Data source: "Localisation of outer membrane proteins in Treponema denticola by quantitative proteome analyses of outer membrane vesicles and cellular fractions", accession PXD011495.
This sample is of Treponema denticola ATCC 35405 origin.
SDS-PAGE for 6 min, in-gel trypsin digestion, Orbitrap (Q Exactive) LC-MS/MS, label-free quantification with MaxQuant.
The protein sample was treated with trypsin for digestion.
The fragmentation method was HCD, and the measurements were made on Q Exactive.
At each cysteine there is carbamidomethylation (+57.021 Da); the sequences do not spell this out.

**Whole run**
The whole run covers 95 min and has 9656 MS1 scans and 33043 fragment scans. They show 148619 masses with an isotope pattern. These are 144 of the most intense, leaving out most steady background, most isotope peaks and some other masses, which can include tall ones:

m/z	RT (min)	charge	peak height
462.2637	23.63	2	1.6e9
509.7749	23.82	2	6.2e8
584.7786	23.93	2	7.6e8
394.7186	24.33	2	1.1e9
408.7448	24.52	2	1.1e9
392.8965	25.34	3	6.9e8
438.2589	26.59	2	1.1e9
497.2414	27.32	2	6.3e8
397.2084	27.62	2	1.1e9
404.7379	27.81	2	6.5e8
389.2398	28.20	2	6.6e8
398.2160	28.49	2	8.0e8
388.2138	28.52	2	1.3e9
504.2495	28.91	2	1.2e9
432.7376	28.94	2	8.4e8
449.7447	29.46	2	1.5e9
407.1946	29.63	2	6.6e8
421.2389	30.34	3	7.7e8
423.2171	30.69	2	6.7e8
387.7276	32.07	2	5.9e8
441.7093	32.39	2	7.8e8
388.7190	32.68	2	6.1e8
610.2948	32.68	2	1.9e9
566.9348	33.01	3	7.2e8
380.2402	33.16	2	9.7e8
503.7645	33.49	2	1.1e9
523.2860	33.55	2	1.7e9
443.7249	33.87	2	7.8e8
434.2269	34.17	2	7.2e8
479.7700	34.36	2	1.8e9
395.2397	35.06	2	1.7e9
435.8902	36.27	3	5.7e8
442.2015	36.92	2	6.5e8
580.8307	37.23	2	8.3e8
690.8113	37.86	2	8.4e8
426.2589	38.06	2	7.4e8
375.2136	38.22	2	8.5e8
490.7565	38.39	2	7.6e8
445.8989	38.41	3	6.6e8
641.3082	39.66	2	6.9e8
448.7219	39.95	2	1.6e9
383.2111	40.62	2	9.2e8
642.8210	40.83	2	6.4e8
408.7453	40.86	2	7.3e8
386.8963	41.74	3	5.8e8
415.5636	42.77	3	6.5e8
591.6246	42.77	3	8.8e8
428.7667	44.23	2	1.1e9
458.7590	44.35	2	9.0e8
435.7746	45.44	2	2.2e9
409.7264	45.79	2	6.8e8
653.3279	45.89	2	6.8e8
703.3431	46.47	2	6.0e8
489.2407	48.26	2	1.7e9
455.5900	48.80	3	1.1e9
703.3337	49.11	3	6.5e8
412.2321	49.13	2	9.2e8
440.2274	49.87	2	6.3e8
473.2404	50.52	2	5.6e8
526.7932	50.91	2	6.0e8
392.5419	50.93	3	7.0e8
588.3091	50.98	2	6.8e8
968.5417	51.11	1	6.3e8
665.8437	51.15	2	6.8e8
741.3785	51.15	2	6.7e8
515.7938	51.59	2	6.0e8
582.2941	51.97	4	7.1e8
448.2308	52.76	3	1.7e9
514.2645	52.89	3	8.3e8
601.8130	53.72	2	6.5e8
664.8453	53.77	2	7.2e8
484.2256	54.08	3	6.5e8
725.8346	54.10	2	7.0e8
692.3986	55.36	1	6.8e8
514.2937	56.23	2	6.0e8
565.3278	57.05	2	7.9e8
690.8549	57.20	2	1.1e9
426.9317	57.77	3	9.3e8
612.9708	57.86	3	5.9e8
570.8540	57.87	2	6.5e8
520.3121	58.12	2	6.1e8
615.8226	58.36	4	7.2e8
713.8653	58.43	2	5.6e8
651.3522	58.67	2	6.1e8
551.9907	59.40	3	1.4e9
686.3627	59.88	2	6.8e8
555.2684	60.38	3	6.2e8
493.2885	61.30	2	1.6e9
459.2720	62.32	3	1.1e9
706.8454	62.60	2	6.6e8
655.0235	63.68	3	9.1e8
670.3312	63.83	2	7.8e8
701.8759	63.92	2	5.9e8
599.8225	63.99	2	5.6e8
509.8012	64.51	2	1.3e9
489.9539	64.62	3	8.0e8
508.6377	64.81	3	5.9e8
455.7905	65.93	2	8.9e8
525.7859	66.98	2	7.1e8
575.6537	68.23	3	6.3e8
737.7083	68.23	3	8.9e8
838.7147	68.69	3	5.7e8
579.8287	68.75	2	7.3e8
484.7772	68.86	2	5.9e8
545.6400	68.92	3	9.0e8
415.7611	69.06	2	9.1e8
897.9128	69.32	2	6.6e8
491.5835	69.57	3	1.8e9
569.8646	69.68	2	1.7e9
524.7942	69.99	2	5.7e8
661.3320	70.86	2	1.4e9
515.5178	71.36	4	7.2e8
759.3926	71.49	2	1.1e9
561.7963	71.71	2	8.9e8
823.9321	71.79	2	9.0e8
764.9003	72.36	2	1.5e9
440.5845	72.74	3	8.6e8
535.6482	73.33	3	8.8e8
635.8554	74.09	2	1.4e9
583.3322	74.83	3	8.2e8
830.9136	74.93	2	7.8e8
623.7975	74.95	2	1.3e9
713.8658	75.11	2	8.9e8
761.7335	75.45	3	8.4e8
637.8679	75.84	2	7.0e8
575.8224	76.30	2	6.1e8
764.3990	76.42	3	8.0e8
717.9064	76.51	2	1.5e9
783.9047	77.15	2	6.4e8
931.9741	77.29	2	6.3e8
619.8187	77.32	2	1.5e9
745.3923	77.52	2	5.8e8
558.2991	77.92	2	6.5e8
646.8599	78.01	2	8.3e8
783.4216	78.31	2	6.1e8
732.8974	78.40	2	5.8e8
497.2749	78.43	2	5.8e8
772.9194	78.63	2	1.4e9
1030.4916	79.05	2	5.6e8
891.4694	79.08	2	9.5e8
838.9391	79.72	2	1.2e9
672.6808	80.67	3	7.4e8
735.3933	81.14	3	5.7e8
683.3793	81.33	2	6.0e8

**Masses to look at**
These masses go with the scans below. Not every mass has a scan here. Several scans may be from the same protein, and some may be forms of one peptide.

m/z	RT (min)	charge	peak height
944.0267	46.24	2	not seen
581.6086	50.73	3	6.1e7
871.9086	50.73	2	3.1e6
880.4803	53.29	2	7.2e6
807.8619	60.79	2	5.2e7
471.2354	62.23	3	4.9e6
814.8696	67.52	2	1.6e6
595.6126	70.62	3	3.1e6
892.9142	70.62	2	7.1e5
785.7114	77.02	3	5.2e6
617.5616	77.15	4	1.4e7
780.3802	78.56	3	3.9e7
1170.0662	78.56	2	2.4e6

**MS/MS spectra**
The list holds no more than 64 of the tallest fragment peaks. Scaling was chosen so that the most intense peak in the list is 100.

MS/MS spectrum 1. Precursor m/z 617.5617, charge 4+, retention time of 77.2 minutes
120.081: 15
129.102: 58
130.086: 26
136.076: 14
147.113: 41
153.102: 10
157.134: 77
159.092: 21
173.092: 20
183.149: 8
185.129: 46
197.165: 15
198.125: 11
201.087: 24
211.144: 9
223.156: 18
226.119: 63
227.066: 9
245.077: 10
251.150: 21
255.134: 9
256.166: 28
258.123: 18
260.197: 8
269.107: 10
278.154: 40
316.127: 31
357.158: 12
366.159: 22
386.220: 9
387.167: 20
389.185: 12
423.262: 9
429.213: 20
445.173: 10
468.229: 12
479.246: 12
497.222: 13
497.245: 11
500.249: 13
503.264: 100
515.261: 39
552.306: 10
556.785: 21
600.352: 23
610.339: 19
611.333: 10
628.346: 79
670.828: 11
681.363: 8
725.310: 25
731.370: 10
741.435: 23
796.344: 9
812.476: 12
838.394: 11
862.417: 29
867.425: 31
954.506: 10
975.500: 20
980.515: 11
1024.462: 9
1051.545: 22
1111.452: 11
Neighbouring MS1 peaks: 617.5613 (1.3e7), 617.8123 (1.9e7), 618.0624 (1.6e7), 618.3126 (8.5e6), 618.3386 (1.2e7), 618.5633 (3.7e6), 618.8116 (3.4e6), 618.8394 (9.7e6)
Peptide: KAWEILAEDAPMHIMDIPQMK
Confidence in the match: 0.99
Protein: (R)-2-hydroxyglutaryl-CoA dehydratase, beta subunit, putative (TDE_0389, Q73QQ4)
Matched peaks: [(147.113, "y(1)"), (278.154, "y(2)"), (503.264, "y(4)"), (731.370, "y(6)"), (862.417, "y(7)"), (975.500, "y(8)"), (556.785, "y(9)^2"), (670.828, "y(11)^2"), (386.220, "b(3)"), (515.261, "b(4)"), (628.346, "b(5)"), (741.435, "b(6)"), (812.476, "b(7)"), (129.102, "y(1)-18"), (130.086, "y(1)-17"), (389.185, "y(3)-17"), (479.246, "y(8)-18^2"), (497.245, "b(4)-18"), (610.339, "b(5)-18"), (600.352, "a(5)"), (357.158, "internal PQM"), (366.159, "internal PMH"), (387.167, "internal AWE"), (429.213, "internal WEI"), (497.222, "internal HIMD"), (500.249, "internal AWEI"), (725.310, "internal PMHIMD"), (159.092, "W immonium")]

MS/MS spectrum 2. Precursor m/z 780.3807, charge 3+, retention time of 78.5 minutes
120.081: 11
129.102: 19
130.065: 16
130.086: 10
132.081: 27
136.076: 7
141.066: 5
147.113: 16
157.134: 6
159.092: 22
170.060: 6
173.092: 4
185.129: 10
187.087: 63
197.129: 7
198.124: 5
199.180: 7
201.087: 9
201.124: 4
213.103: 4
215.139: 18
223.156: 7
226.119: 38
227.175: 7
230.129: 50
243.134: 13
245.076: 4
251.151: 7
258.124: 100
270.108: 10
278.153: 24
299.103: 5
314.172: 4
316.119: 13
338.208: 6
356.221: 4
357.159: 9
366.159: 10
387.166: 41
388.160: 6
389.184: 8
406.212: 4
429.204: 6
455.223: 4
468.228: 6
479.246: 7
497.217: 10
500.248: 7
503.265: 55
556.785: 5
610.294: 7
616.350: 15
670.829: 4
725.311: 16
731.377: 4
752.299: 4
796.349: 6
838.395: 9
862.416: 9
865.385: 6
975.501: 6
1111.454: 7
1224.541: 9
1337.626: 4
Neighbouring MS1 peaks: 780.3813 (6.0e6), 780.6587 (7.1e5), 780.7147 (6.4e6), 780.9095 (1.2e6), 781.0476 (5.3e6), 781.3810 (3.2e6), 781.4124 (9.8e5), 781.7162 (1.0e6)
Against scan 1, this peptide measures about 128.10 Da lighter. Recurring here: scan 1's y(1), y(2), y(4), y(6), y(7), y(8), y(9)^2 and y(11)^2. Shifted by that mass: scan 1's b(3) to 258.124 (b(2) here), b(4) to 387.166 (b(3) here), b(5) to 500.248 (b(4) here).
Peptide: AWEILAEDAPMHIMDIPQMK
Confidence in the match: 0.99
Protein: (R)-2-hydroxyglutaryl-CoA dehydratase, beta subunit, putative (TDE_0389, Q73QQ4)
Matched peaks: [(147.113, "y(1)"), (278.153, "y(2)"), (406.212, "y(3)"), (503.265, "y(4)"), (616.350, "y(5)"), (731.377, "y(6)"), (862.416, "y(7)"), (975.501, "y(8)"), (556.785, "y(9)^2"), (670.829, "y(11)^2"), (258.124, "b(2)"), (387.166, "b(3)"), (500.248, "b(4)"), (129.102, "y(1)-18"), (130.086, "y(1)-17"), (389.184, "y(3)-17"), (479.246, "y(8)-18^2"), (230.129, "a(2)"), (157.134, "internal LA-28"), (173.092, "internal AE-28"), (185.129, "internal LA"), (198.124, "internal PQ-28"), (199.180, "internal IL-28"), (201.087, "internal AE"), (215.139, "internal EI-28"), (223.156, "internal HI-28"), (226.119, "internal PQ"), (227.175, "internal IL"), (243.134, "internal EI"), (245.076, "internal ED"), (251.151, "internal HI"), (314.172, "internal LAE"), (338.208, "internal EIL-18"), (356.221, "internal EIL"), (357.159, "internal PQM"), (366.159, "internal PMH"), (497.217, "internal HIMD"), (725.311, "internal PMHIMD"), (159.092, "W immonium")]

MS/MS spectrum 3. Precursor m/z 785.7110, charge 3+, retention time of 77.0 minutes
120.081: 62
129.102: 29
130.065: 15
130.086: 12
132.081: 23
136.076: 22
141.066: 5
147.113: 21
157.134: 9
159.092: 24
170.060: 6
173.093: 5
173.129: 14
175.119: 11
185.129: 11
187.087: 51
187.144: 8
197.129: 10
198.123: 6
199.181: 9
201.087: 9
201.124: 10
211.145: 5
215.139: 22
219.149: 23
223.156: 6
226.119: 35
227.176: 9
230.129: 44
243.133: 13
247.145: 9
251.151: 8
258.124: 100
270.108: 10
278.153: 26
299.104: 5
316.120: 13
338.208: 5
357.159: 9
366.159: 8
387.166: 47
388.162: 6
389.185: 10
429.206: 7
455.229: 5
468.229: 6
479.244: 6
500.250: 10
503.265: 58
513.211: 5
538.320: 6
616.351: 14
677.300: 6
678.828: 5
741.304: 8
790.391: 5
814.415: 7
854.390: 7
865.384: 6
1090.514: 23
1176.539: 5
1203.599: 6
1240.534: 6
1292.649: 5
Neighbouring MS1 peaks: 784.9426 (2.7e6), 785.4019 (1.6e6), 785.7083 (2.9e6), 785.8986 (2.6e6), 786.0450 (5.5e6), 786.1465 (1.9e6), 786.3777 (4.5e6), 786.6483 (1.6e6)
Peptide: AWEILAEDAPMHIM(+15.99)DIPQMK
Confidence in the match: 0.45
Lower-ranked matches: AWEILAEDAPM(+15.99)HIMDIPQMK - 0.40
Same sequence; the site is what is uncertain.
Protein: (R)-2-hydroxyglutaryl-CoA dehydratase, beta subunit, putative (TDE_0389, Q73QQ4)
Matched peaks (first sequence): [(147.113, "y(1)"), (278.153, "y(2)"), (503.265, "y(4)"), (616.351, "y(5)"), (678.828, "y(11)^2"), (258.124, "b(2)"), (387.166, "b(3)"), (500.250, "b(4)"), (129.102, "y(1)-18"), (130.086, "y(1)-17"), (389.185, "y(3)-17"), (814.415, "y(7)-64"), (1292.649, "y(11)-64"), (230.129, "a(2)"), (357.159, "internal PQM"), (366.159, "internal PMH"), (479.244, "internal PMHI"), (513.211, "internal HIM(+15.99)D"), (741.304, "internal PMHIM(+15.99)D"), (159.092, "W immonium")]

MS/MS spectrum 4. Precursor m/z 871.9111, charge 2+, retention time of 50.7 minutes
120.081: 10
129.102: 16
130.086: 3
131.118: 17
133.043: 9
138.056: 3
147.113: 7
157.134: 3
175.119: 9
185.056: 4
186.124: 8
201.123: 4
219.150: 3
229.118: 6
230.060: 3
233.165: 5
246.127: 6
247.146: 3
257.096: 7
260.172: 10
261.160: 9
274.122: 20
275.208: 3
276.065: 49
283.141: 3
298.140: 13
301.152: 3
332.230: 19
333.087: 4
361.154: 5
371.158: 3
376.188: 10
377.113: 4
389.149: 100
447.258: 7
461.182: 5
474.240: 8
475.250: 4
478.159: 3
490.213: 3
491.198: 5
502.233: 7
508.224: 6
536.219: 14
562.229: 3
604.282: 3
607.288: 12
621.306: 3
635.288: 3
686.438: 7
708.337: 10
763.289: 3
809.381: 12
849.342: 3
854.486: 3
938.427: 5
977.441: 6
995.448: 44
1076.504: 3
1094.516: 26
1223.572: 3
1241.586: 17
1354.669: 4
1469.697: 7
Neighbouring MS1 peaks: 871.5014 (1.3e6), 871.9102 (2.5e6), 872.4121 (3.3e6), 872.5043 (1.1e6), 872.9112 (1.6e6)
Peptide: ICDLFVGETTCDGKK
Confidence in the match: 0.99
Protein: (R)-2-hydroxyglutaryl-CoA dehydratase, beta subunit, putative (TDE_0389, Q73QQ4)
Matched peaks: [(147.113, "y(1)"), (275.208, "y(2)"), (332.230, "y(3)"), (447.258, "y(4)"), (607.288, "y(5)"), (708.337, "y(6)"), (809.381, "y(7)"), (938.427, "y(8)"), (995.448, "y(9)"), (1094.516, "y(10)"), (1241.586, "y(11)"), (1354.669, "y(12)"), (1469.697, "y(13)"), (274.122, "b(2)"), (389.149, "b(3)"), (502.233, "b(4)"), (129.102, "y(1)-18"), (130.086, "y(1)-17"), (977.441, "y(9)-18"), (1076.504, "y(10)-18"), (1223.572, "y(11)-18"), (246.127, "a(2)"), (361.154, "a(3)"), (474.240, "a(4)"), (186.124, "internal GK"), (201.123, "internal DL-28"), (219.150, "internal FV-28"), (229.118, "internal DL"), (233.165, "internal LF-28"), (247.146, "internal FV"), (261.160, "internal LF"), (276.065, "internal CD"), (301.152, "internal DGK"), (333.087, "internal CDG"), (376.188, "internal DLF"), (377.113, "internal TCD"), (461.182, "internal CDGK"), (478.159, "internal TTCD"), (536.219, "internal CDLF"), (120.081, "F immonium"), (133.043, "C(cam) immonium")]

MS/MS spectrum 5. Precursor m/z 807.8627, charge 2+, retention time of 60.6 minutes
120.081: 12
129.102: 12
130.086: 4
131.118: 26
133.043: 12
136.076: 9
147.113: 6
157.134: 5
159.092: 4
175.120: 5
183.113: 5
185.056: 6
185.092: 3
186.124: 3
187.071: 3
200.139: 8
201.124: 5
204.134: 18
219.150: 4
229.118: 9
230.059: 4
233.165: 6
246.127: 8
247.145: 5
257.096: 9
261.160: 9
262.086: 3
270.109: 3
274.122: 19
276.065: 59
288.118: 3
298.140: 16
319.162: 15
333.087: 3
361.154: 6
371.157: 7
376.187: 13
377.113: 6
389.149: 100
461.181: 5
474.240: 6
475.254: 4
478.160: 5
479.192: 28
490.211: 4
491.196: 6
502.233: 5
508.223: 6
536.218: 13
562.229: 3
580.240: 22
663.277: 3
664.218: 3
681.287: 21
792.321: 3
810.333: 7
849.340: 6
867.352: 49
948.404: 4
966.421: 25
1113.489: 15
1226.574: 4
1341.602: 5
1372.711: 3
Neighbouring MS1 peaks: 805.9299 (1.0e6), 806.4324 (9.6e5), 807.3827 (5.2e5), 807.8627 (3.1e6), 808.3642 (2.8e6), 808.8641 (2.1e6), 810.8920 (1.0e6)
Compared with scan 4, the neutral mass is about 128.10 Da lighter. Recurring here: scan 4's b(2), b(3), b(4) and y(1). Shifted by that mass: scan 4's y(3) to 204.134 (y(2) here), y(4) to 319.162 (y(3) here), y(5) to 479.192 (y(4) here), y(6) to 580.240 (y(5) here), y(7) to 681.287 (y(6) here).
Peptide: ICDLFVGETTCDGK
Confidence in the match: 0.99
Protein: (R)-2-hydroxyglutaryl-CoA dehydratase, beta subunit, putative (TDE_0389, Q73QQ4)
Matched peaks: [(147.113, "y(1)"), (204.134, "y(2)"), (319.162, "y(3)"), (479.192, "y(4)"), (580.240, "y(5)"), (681.287, "y(6)"), (810.333, "y(7)"), (867.352, "y(8)"), (966.421, "y(9)"), (1113.489, "y(10)"), (1226.574, "y(11)"), (1341.602, "y(12)"), (274.122, "b(2)"), (389.149, "b(3)"), (502.233, "b(4)"), (129.102, "y(1)-18"), (130.086, "y(1)-17"), (186.124, "y(2)-18"), (461.181, "y(4)-18"), (562.229, "y(5)-18"), (663.277, "y(6)-18"), (792.321, "y(7)-18"), (849.340, "y(8)-18"), (948.404, "y(9)-18"), (246.127, "a(2)"), (361.154, "a(3)"), (474.240, "a(4)"), (187.071, "internal GE"), (201.124, "internal DL-28"), (219.150, "internal FV-28"), (229.118, "internal DL"), (233.165, "internal LF-28"), (247.145, "internal FV"), (261.160, "internal LF"), (262.086, "internal TC"), (270.109, "internal GET-18"), (276.065, "internal CD"), (288.118, "internal GET"), (333.087, "internal CDG"), (376.187, "internal DLF"), (377.113, "internal TCD"), (475.254, "internal DLFV"), (478.160, "internal TTCD"), (536.218, "internal CDLF"), (120.081, "F immonium"), (133.043, "C(cam) immonium")]

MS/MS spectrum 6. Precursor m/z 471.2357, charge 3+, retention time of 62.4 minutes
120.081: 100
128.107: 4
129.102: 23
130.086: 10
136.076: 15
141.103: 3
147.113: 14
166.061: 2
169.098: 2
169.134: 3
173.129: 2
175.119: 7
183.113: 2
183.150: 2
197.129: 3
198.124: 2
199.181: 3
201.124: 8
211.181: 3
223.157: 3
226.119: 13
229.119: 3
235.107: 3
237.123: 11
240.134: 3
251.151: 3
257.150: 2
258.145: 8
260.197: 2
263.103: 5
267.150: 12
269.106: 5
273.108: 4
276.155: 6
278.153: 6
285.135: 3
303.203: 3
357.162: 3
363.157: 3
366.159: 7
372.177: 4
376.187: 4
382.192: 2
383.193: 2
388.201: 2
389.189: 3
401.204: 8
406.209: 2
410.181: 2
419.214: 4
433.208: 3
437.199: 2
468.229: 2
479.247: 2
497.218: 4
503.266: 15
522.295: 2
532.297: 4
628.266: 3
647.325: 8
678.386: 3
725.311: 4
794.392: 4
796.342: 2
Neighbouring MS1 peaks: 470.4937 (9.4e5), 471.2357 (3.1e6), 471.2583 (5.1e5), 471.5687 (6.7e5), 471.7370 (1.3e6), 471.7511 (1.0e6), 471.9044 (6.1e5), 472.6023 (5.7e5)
Compared with scan 2, the neutral mass is about 927.43 Da lighter. The peaks in common include that scan's y(1), y(2), y(3) and y(4).
Peptide: APMHIMDIPQMK
Confidence in the match: 0.99
Protein: (R)-2-hydroxyglutaryl-CoA dehydratase, beta subunit, putative (TDE_0389, Q73QQ4)
Matched peaks: [(147.113, "y(1)"), (278.153, "y(2)"), (406.209, "y(3)"), (503.266, "y(4)"), (169.098, "b(2)"), (437.199, "b(4)"), (796.342, "b(7)"), (129.102, "y(1)-18"), (130.086, "y(1)-17"), (388.201, "y(3)-18"), (389.189, "y(3)-17"), (479.247, "y(8)-18^2"), (141.103, "a(2)")]

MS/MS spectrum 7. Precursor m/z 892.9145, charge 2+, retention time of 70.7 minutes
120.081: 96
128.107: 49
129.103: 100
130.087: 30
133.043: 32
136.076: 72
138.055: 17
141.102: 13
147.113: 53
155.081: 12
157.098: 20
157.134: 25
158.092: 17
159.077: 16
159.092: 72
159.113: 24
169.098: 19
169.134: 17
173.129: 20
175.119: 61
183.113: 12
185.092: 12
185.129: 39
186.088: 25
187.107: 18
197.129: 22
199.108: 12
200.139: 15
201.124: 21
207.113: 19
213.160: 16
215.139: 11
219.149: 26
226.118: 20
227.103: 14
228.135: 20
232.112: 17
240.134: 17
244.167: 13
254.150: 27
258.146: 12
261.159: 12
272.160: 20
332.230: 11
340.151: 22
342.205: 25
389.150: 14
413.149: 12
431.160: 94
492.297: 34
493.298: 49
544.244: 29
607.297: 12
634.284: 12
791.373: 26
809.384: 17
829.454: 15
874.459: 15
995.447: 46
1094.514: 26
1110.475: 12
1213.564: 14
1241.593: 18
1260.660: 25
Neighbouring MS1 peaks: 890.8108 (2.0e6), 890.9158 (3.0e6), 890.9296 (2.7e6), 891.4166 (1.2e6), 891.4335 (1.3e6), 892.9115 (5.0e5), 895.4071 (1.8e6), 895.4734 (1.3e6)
Against scan 4, the neutral mass is about 42.01 Da heavier. Shared peaks include scan 4's y(1), y(3), y(7), y(9), y(10) and y(11). Moved by the same mass: scan 4's b(3) to 431.160, b(4) to 544.244.
Peptide: (+42.01)-ICDLFVGETTCDGKK
Confidence in the match: 0.85
Protein: (R)-2-hydroxyglutaryl-CoA dehydratase, beta subunit, putative (TDE_0389, Q73QQ4)
Matched peaks: [(147.113, "y(1)"), (332.230, "y(3)"), (809.384, "y(7)"), (995.447, "y(9)"), (1094.514, "y(10)"), (1241.593, "y(11)"), (431.160, "b(3)"), (544.244, "b(4)"), (129.103, "y(1)-18"), (130.087, "y(1)-17"), (791.373, "y(7)-18"), (413.149, "b(3)-18"), (128.107, "a(1)"), (389.150, "internal CDL"), (120.081, "F immonium"), (133.043, "C(cam) immonium")]

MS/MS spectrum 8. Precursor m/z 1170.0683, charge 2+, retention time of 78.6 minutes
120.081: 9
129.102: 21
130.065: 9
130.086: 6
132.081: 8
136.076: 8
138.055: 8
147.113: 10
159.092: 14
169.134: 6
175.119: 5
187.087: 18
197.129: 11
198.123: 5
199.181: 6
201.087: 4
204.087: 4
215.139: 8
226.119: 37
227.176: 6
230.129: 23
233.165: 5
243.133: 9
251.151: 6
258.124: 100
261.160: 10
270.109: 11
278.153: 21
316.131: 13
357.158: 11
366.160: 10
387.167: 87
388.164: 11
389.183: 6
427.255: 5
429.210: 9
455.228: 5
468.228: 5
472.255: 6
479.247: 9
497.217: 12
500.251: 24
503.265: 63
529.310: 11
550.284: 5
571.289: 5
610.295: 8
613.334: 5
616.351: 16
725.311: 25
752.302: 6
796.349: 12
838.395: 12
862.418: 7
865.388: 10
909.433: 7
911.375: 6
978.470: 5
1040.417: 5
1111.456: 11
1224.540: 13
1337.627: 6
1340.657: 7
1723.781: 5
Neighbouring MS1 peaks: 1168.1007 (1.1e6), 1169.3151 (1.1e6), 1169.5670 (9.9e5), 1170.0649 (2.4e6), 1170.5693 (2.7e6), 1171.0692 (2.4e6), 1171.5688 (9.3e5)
The same neutral mass as scan 2, at another charge and at about the same time. Recurring here: scan 2's b(2), b(3), b(4), y(1), y(2), y(4), y(5) and y(7).
Peptide: AWEILAEDAPMHIMDIPQMK
Confidence in the match: 0.99
Protein: (R)-2-hydroxyglutaryl-CoA dehydratase, beta subunit, putative (TDE_0389, Q73QQ4)
Matched peaks: [(147.113, "y(1)"), (278.153, "y(2)"), (503.265, "y(4)"), (616.351, "y(5)"), (862.418, "y(7)"), (1340.657, "y(11)"), (258.124, "b(2)"), (387.167, "b(3)"), (500.251, "b(4)"), (613.334, "b(5)"), (1723.781, "b(15)"), (129.102, "y(1)-18"), (130.086, "y(1)-17"), (389.183, "y(3)-17"), (230.129, "a(2)"), (472.255, "a(4)"), (198.123, "internal PQ-28"), (199.181, "internal IL-28"), (201.087, "internal AE"), (215.139, "internal EI-28"), (226.119, "internal PQ"), (227.176, "internal IL"), (243.133, "internal EI"), (251.151, "internal HI"), (316.131, "internal WE"), (357.158, "internal PQM"), (366.160, "internal PMH"), (427.255, "internal EILA"), (429.210, "internal WEI"), (479.247, "internal PMHI"), (497.217, "internal HIMD"), (725.311, "internal PMHIMD"), (159.092, "W immonium")]

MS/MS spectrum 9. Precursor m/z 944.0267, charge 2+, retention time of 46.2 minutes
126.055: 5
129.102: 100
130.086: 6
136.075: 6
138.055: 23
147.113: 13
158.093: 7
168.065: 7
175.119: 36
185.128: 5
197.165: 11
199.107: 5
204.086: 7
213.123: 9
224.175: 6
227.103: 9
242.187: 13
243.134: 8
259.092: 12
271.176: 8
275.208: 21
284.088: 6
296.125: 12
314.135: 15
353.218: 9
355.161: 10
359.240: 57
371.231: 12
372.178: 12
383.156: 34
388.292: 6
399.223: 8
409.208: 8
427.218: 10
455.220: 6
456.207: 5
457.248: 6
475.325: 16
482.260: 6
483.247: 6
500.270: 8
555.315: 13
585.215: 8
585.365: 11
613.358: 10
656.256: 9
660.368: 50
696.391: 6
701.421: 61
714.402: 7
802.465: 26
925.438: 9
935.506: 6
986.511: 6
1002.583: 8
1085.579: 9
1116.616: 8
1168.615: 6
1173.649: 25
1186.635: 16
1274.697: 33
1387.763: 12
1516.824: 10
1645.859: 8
Peptide: KLEELTGNTVTPESLKK
Confidence in the match: 0.99
Protein: (R)-2-hydroxyglutaryl-CoA dehydratase, beta subunit, putative (TDE_0389, Q73QQ4)
Matched peaks: [(147.113, "y(1)"), (275.208, "y(2)"), (388.292, "y(3)"), (475.325, "y(4)"), (701.421, "y(6)"), (802.465, "y(7)"), (1002.583, "y(9)"), (1116.616, "y(10)"), (1173.649, "y(11)"), (1274.697, "y(12)"), (1387.763, "y(13)"), (1516.824, "y(14)"), (1645.859, "y(15)"), (242.187, "b(2)"), (371.231, "b(3)"), (500.270, "b(4)"), (613.358, "b(5)"), (714.402, "b(6)"), (986.511, "b(9)"), (1085.579, "b(10)"), (1186.635, "b(11)"), (129.102, "y(1)-18"), (130.086, "y(1)-17"), (224.175, "b(2)-18"), (353.218, "b(3)-18"), (482.260, "b(4)-18"), (483.247, "b(4)-17"), (696.391, "b(6)-18"), (1168.615, "b(11)-18"), (935.506, "precursor-17^2"), (199.107, "internal TP"), (227.103, "internal PE"), (243.134, "internal LE"), (259.092, "internal EE"), (296.125, "internal PES-18"), (314.135, "internal PES"), (372.178, "internal LEE"), (399.223, "internal TVTP"), (427.218, "internal VTPE"), (555.315, "internal PESLK")]

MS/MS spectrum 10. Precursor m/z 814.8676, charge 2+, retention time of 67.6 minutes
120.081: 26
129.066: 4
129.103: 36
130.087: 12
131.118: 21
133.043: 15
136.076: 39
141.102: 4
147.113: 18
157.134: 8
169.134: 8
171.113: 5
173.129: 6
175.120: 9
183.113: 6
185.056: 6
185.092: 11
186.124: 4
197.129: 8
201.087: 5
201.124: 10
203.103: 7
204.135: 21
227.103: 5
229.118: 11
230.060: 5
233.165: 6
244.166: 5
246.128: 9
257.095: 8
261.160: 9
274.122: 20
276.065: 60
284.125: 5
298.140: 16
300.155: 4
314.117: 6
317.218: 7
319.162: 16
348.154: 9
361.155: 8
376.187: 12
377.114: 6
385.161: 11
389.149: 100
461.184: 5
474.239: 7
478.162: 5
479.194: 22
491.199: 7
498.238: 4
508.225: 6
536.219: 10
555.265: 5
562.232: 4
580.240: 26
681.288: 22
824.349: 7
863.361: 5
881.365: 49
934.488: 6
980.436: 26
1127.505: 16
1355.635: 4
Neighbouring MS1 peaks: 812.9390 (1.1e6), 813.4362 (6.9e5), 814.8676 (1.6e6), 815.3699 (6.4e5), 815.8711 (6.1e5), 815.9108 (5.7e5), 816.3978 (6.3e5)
Compared with scan 5, the neutral mass is about 14.01 Da heavier. Recurring here: that scan's b(2), b(3), y(1), y(2), y(3), y(4), y(5) and y(6). Moved by the same mass: that scan's y(7) to 824.349, y(8) to 881.365, y(9) to 980.436, y(10) to 1127.505.
Peptide: ICDLFVGE(+14.02)TTCDGK
Confidence in the match: 0.90
Protein: (R)-2-hydroxyglutaryl-CoA dehydratase, beta subunit, putative (TDE_0389, Q73QQ4)
Matched peaks: [(147.113, "y(1)"), (204.135, "y(2)"), (319.162, "y(3)"), (479.194, "y(4)"), (580.240, "y(5)"), (681.288, "y(6)"), (824.349, "y(7)"), (881.365, "y(8)"), (980.436, "y(9)"), (1127.505, "y(10)"), (274.122, "b(2)"), (389.149, "b(3)"), (129.103, "y(1)-18"), (130.087, "y(1)-17"), (186.124, "y(2)-18"), (461.184, "y(4)-18"), (562.232, "y(5)-18"), (863.361, "y(8)-18"), (246.128, "a(2)"), (361.155, "a(3)"), (185.092, "internal TT-18"), (201.087, "internal GE(+14.02)"), (201.124, "internal DL-28"), (203.103, "internal TT"), (229.118, "internal DL"), (233.165, "internal LF-28"), (261.160, "internal LF"), (276.065, "internal CD"), (300.155, "internal VGE(+14.02)"), (376.187, "internal DLF"), (377.114, "internal TCD"), (478.162, "internal TTCD"), (536.219, "internal CDLF"), (120.081, "F immonium"), (133.043, "C(cam) immonium")]

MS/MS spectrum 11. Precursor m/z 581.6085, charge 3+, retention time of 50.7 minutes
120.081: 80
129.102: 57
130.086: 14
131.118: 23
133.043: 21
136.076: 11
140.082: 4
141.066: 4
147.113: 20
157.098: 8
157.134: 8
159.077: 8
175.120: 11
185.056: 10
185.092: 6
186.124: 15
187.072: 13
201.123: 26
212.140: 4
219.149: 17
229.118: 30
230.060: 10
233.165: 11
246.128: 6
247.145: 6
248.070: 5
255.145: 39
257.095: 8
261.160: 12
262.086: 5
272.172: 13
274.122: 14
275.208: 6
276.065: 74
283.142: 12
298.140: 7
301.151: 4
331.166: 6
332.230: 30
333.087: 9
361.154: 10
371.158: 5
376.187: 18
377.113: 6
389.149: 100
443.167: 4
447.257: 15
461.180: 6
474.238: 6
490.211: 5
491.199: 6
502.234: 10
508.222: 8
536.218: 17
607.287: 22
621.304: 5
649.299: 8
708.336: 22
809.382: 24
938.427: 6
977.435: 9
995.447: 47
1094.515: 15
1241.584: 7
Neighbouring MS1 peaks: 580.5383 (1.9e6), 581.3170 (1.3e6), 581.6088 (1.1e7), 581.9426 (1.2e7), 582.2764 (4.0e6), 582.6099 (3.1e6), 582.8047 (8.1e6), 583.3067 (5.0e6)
The same neutral mass as scan 4, in a different charge state and at about the same time. The peaks in common include scan 4's y(4), y(5), y(6), y(7), y(8), y(9), y(10) and y(11).
Peptide: ICDLFVGETTCDGKK
Confidence in the match: 0.99
Protein: (R)-2-hydroxyglutaryl-CoA dehydratase, beta subunit, putative (TDE_0389, Q73QQ4)
Matched peaks: [(147.113, "y(1)"), (275.208, "y(2)"), (332.230, "y(3)"), (447.257, "y(4)"), (607.287, "y(5)"), (708.336, "y(6)"), (809.382, "y(7)"), (938.427, "y(8)"), (995.447, "y(9)"), (1094.515, "y(10)"), (1241.584, "y(11)"), (274.122, "b(2)"), (389.149, "b(3)"), (502.234, "b(4)"), (649.299, "b(5)"), (129.102, "y(1)-18"), (130.086, "y(1)-17"), (977.435, "y(9)-18"), (246.128, "a(2)"), (361.154, "a(3)"), (474.238, "a(4)"), (621.304, "a(5)"), (157.098, "internal VG"), (159.077, "internal GE-28"), (186.124, "internal GK"), (187.072, "internal GE"), (201.123, "internal DL-28"), (219.149, "internal FV-28"), (229.118, "internal DL"), (233.165, "internal LF-28"), (247.145, "internal FV"), (248.070, "internal CD-28"), (261.160, "internal LF"), (262.086, "internal TC"), (276.065, "internal CD"), (301.151, "internal DGK"), (333.087, "internal CDG"), (376.187, "internal DLF"), (377.113, "internal TCD"), (461.180, "internal CDGK"), (536.218, "internal CDLF"), (120.081, "F immonium"), (133.043, "C(cam) immonium")]

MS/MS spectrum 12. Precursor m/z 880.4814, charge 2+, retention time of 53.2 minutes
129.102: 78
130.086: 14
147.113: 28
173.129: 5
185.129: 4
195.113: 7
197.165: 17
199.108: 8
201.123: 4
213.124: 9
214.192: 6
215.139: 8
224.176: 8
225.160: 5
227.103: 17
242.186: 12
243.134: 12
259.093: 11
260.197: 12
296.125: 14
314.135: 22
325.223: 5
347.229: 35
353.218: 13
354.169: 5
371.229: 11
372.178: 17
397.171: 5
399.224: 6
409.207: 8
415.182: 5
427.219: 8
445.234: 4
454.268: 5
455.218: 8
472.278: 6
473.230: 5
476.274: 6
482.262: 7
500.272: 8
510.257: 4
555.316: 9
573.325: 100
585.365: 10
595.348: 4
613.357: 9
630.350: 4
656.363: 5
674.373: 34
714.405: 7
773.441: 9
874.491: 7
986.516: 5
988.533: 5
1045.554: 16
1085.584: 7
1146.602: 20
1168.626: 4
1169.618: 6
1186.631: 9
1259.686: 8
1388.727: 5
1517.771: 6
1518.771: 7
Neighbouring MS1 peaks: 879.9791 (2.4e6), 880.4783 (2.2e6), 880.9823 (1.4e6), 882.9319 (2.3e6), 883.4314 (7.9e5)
Peptide: KLEELTGNTVTPESLK picked at isotope +1
Confidence in the match: 0.99
Protein: (R)-2-hydroxyglutaryl-CoA dehydratase, beta subunit, putative (TDE_0389, Q73QQ4)
Matched peaks: [(147.113, "y(1)"), (260.197, "y(2)"), (347.229, "y(3)"), (476.274, "y(4)"), (573.325, "y(5)"), (674.373, "y(6)"), (773.441, "y(7)"), (874.491, "y(8)"), (988.533, "y(9)"), (1045.554, "y(10)"), (1146.602, "y(11)"), (1259.686, "y(12)"), (630.350, "y(12)^2"), (1388.727, "y(13)"), (1517.771, "y(14)"), (242.186, "b(2)"), (371.229, "b(3)"), (500.272, "b(4)"), (613.357, "b(5)"), (714.405, "b(6)"), (986.516, "b(9)"), (1085.584, "b(10)"), (1186.631, "b(11)"), (129.102, "y(1)-18"), (130.086, "y(1)-17"), (555.316, "y(5)-18"), (656.363, "y(6)-18"), (224.176, "b(2)-18"), (225.160, "b(2)-17"), (353.218, "b(3)-18"), (482.262, "b(4)-18"), (595.348, "b(5)-18"), (1168.626, "b(11)-18"), (214.192, "a(2)"), (472.278, "a(4)"), (585.365, "a(5)"), (173.129, "internal TV-28"), (199.108, "internal TP"), (201.123, "internal TV"), (215.139, "internal LT"), (227.103, "internal PE"), (243.134, "internal LE"), (259.093, "internal EE"), (296.125, "internal PES-18"), (314.135, "internal PES"), (354.169, "internal LEE-18"), (372.178, "internal LEE"), (399.224, "internal TVTP"), (415.182, "internal TPES"), (427.219, "internal VTPE"), (1518.771, "y(14) M+1")]

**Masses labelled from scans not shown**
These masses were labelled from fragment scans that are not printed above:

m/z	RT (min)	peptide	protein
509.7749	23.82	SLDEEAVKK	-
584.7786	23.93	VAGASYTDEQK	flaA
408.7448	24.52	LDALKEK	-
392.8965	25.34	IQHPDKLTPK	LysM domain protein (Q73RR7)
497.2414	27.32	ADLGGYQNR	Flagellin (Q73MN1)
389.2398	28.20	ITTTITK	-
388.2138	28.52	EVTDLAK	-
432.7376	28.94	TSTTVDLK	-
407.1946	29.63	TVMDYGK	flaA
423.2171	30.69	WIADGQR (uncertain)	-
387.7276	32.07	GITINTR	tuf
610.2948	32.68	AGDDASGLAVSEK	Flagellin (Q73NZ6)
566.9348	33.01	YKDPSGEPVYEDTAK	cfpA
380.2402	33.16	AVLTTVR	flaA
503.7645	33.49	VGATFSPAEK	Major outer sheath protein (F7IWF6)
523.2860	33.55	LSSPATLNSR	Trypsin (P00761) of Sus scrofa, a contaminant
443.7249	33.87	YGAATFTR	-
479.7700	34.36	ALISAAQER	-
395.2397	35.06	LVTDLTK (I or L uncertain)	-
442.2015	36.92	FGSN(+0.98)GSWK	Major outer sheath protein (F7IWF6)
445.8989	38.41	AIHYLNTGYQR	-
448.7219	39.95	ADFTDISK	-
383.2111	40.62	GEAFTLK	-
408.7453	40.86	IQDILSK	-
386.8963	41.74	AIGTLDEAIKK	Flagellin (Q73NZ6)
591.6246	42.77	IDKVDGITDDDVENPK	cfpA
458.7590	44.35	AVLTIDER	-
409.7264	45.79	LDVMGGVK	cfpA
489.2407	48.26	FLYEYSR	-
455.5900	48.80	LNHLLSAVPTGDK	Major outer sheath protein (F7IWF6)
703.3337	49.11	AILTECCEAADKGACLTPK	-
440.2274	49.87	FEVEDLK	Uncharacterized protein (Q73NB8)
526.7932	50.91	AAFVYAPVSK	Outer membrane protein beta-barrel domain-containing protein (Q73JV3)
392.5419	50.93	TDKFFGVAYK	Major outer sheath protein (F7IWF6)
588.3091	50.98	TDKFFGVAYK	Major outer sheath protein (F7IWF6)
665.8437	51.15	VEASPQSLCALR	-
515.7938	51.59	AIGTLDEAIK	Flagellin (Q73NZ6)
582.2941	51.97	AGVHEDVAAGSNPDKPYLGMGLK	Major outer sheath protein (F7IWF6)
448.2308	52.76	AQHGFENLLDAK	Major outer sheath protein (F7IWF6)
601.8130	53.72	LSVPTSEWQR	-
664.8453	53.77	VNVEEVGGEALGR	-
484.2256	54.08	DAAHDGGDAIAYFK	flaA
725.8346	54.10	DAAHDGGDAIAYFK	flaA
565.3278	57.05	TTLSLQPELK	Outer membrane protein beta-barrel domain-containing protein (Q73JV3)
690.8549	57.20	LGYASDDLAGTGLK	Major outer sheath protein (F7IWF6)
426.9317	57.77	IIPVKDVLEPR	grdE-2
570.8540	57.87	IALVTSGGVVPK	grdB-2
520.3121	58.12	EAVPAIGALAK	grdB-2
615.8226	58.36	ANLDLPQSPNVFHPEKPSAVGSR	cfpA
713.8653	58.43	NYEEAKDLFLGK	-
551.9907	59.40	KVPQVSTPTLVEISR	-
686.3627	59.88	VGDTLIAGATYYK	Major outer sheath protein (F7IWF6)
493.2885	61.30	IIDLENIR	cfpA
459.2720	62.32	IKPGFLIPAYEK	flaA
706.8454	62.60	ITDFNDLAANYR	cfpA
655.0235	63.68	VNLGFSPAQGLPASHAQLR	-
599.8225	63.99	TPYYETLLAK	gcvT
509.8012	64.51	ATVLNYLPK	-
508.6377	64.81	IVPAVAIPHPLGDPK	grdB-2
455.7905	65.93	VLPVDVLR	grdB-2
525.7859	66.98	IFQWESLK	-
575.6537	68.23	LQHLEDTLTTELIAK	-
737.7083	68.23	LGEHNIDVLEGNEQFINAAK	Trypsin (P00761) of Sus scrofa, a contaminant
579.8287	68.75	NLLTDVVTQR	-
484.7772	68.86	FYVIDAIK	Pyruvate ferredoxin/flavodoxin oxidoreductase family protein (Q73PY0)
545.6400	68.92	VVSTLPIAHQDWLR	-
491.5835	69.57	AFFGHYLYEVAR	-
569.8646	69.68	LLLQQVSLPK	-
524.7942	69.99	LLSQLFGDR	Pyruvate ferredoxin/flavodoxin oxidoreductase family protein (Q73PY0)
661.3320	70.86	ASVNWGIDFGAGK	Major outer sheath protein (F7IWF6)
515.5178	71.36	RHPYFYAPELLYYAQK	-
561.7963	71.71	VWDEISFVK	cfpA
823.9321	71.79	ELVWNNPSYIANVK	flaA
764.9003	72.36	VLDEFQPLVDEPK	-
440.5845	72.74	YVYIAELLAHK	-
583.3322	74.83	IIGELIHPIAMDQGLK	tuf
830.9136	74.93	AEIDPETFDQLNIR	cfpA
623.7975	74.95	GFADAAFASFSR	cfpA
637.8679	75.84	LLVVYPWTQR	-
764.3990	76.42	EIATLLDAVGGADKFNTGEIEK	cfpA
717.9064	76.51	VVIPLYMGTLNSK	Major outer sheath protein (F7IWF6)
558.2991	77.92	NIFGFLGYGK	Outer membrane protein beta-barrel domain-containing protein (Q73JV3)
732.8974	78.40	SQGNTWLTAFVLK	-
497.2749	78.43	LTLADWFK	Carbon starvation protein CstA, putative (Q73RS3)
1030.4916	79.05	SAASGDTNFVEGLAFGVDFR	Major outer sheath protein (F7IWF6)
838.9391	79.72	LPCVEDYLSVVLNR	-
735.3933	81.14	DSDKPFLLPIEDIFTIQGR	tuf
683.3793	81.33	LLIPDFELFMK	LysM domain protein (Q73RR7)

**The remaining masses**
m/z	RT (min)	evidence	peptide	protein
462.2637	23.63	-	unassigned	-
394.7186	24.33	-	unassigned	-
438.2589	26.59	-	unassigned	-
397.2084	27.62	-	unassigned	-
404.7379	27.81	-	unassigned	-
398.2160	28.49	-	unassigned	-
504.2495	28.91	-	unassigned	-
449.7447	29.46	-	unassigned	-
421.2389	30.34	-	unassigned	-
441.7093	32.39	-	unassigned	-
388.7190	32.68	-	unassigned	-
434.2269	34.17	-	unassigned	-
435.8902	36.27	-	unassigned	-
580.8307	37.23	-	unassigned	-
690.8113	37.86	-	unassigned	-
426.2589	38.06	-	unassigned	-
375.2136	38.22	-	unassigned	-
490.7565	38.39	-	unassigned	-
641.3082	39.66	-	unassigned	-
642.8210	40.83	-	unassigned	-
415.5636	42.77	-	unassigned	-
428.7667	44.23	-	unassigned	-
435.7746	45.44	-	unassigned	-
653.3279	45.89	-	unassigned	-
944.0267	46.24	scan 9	KLEELTGNTVTPESLKK	(R)-2-hydroxyglutaryl-CoA dehydratase, beta subunit, putative (Q73QQ4)
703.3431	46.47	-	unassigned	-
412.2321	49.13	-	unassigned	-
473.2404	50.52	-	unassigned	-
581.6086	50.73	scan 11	ICDLFVGETTCDGKK	(R)-2-hydroxyglutaryl-CoA dehydratase, beta subunit, putative (Q73QQ4)
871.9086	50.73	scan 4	ICDLFVGETTCDGKK	(R)-2-hydroxyglutaryl-CoA dehydratase, beta subunit, putative (Q73QQ4)
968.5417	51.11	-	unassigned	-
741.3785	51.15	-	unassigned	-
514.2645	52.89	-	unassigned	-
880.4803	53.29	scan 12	KLEELTGNTVTPESLK picked at isotope +1	(R)-2-hydroxyglutaryl-CoA dehydratase, beta subunit, putative (Q73QQ4)
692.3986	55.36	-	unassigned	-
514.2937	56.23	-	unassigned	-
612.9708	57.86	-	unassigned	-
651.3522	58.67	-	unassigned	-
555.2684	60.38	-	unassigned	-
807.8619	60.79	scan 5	ICDLFVGETTCDGK	(R)-2-hydroxyglutaryl-CoA dehydratase, beta subunit, putative (Q73QQ4)
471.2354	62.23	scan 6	APMHIMDIPQMK	(R)-2-hydroxyglutaryl-CoA dehydratase, beta subunit, putative (Q73QQ4)
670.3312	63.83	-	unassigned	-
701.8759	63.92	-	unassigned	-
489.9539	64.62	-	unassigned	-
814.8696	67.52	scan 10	ICDLFVGE(+14.02)TTCDGK	(R)-2-hydroxyglutaryl-CoA dehydratase, beta subunit, putative (Q73QQ4)
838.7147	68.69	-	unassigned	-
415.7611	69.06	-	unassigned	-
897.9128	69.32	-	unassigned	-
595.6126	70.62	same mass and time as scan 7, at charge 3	(+42.01)-ICDLFVGETTCDGKK	(R)-2-hydroxyglutaryl-CoA dehydratase, beta subunit, putative (Q73QQ4)
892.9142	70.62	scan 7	(+42.01)-ICDLFVGETTCDGKK	(R)-2-hydroxyglutaryl-CoA dehydratase, beta subunit, putative (Q73QQ4)
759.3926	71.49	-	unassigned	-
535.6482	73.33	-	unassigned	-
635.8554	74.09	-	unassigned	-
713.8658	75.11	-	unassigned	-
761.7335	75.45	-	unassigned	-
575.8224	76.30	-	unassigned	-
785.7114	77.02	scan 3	AWEILAEDAPMHIM(+15.99)DIPQMK (site uncertain)	(R)-2-hydroxyglutaryl-CoA dehydratase, beta subunit, putative (Q73QQ4)
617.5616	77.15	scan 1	KAWEILAEDAPMHIMDIPQMK	(R)-2-hydroxyglutaryl-CoA dehydratase, beta subunit, putative (Q73QQ4)
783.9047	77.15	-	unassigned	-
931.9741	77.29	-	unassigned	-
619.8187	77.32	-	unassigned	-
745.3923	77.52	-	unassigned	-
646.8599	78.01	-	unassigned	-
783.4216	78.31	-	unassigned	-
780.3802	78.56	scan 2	AWEILAEDAPMHIMDIPQMK	(R)-2-hydroxyglutaryl-CoA dehydratase, beta subunit, putative (Q73QQ4)
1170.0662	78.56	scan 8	AWEILAEDAPMHIMDIPQMK	(R)-2-hydroxyglutaryl-CoA dehydratase, beta subunit, putative (Q73QQ4)
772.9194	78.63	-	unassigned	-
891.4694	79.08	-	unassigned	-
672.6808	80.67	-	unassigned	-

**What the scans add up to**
- Scans 1, 2, 3, 4, 5, 6, 7, 8, 9, 10, 11 and 12: 7 peptides of (R)-2-hydroxyglutaryl-CoA dehydratase, beta subunit, putative (TDE_0389, Q73QQ4). These scans cover residues 122-157 and 175-191 of its 412 residues.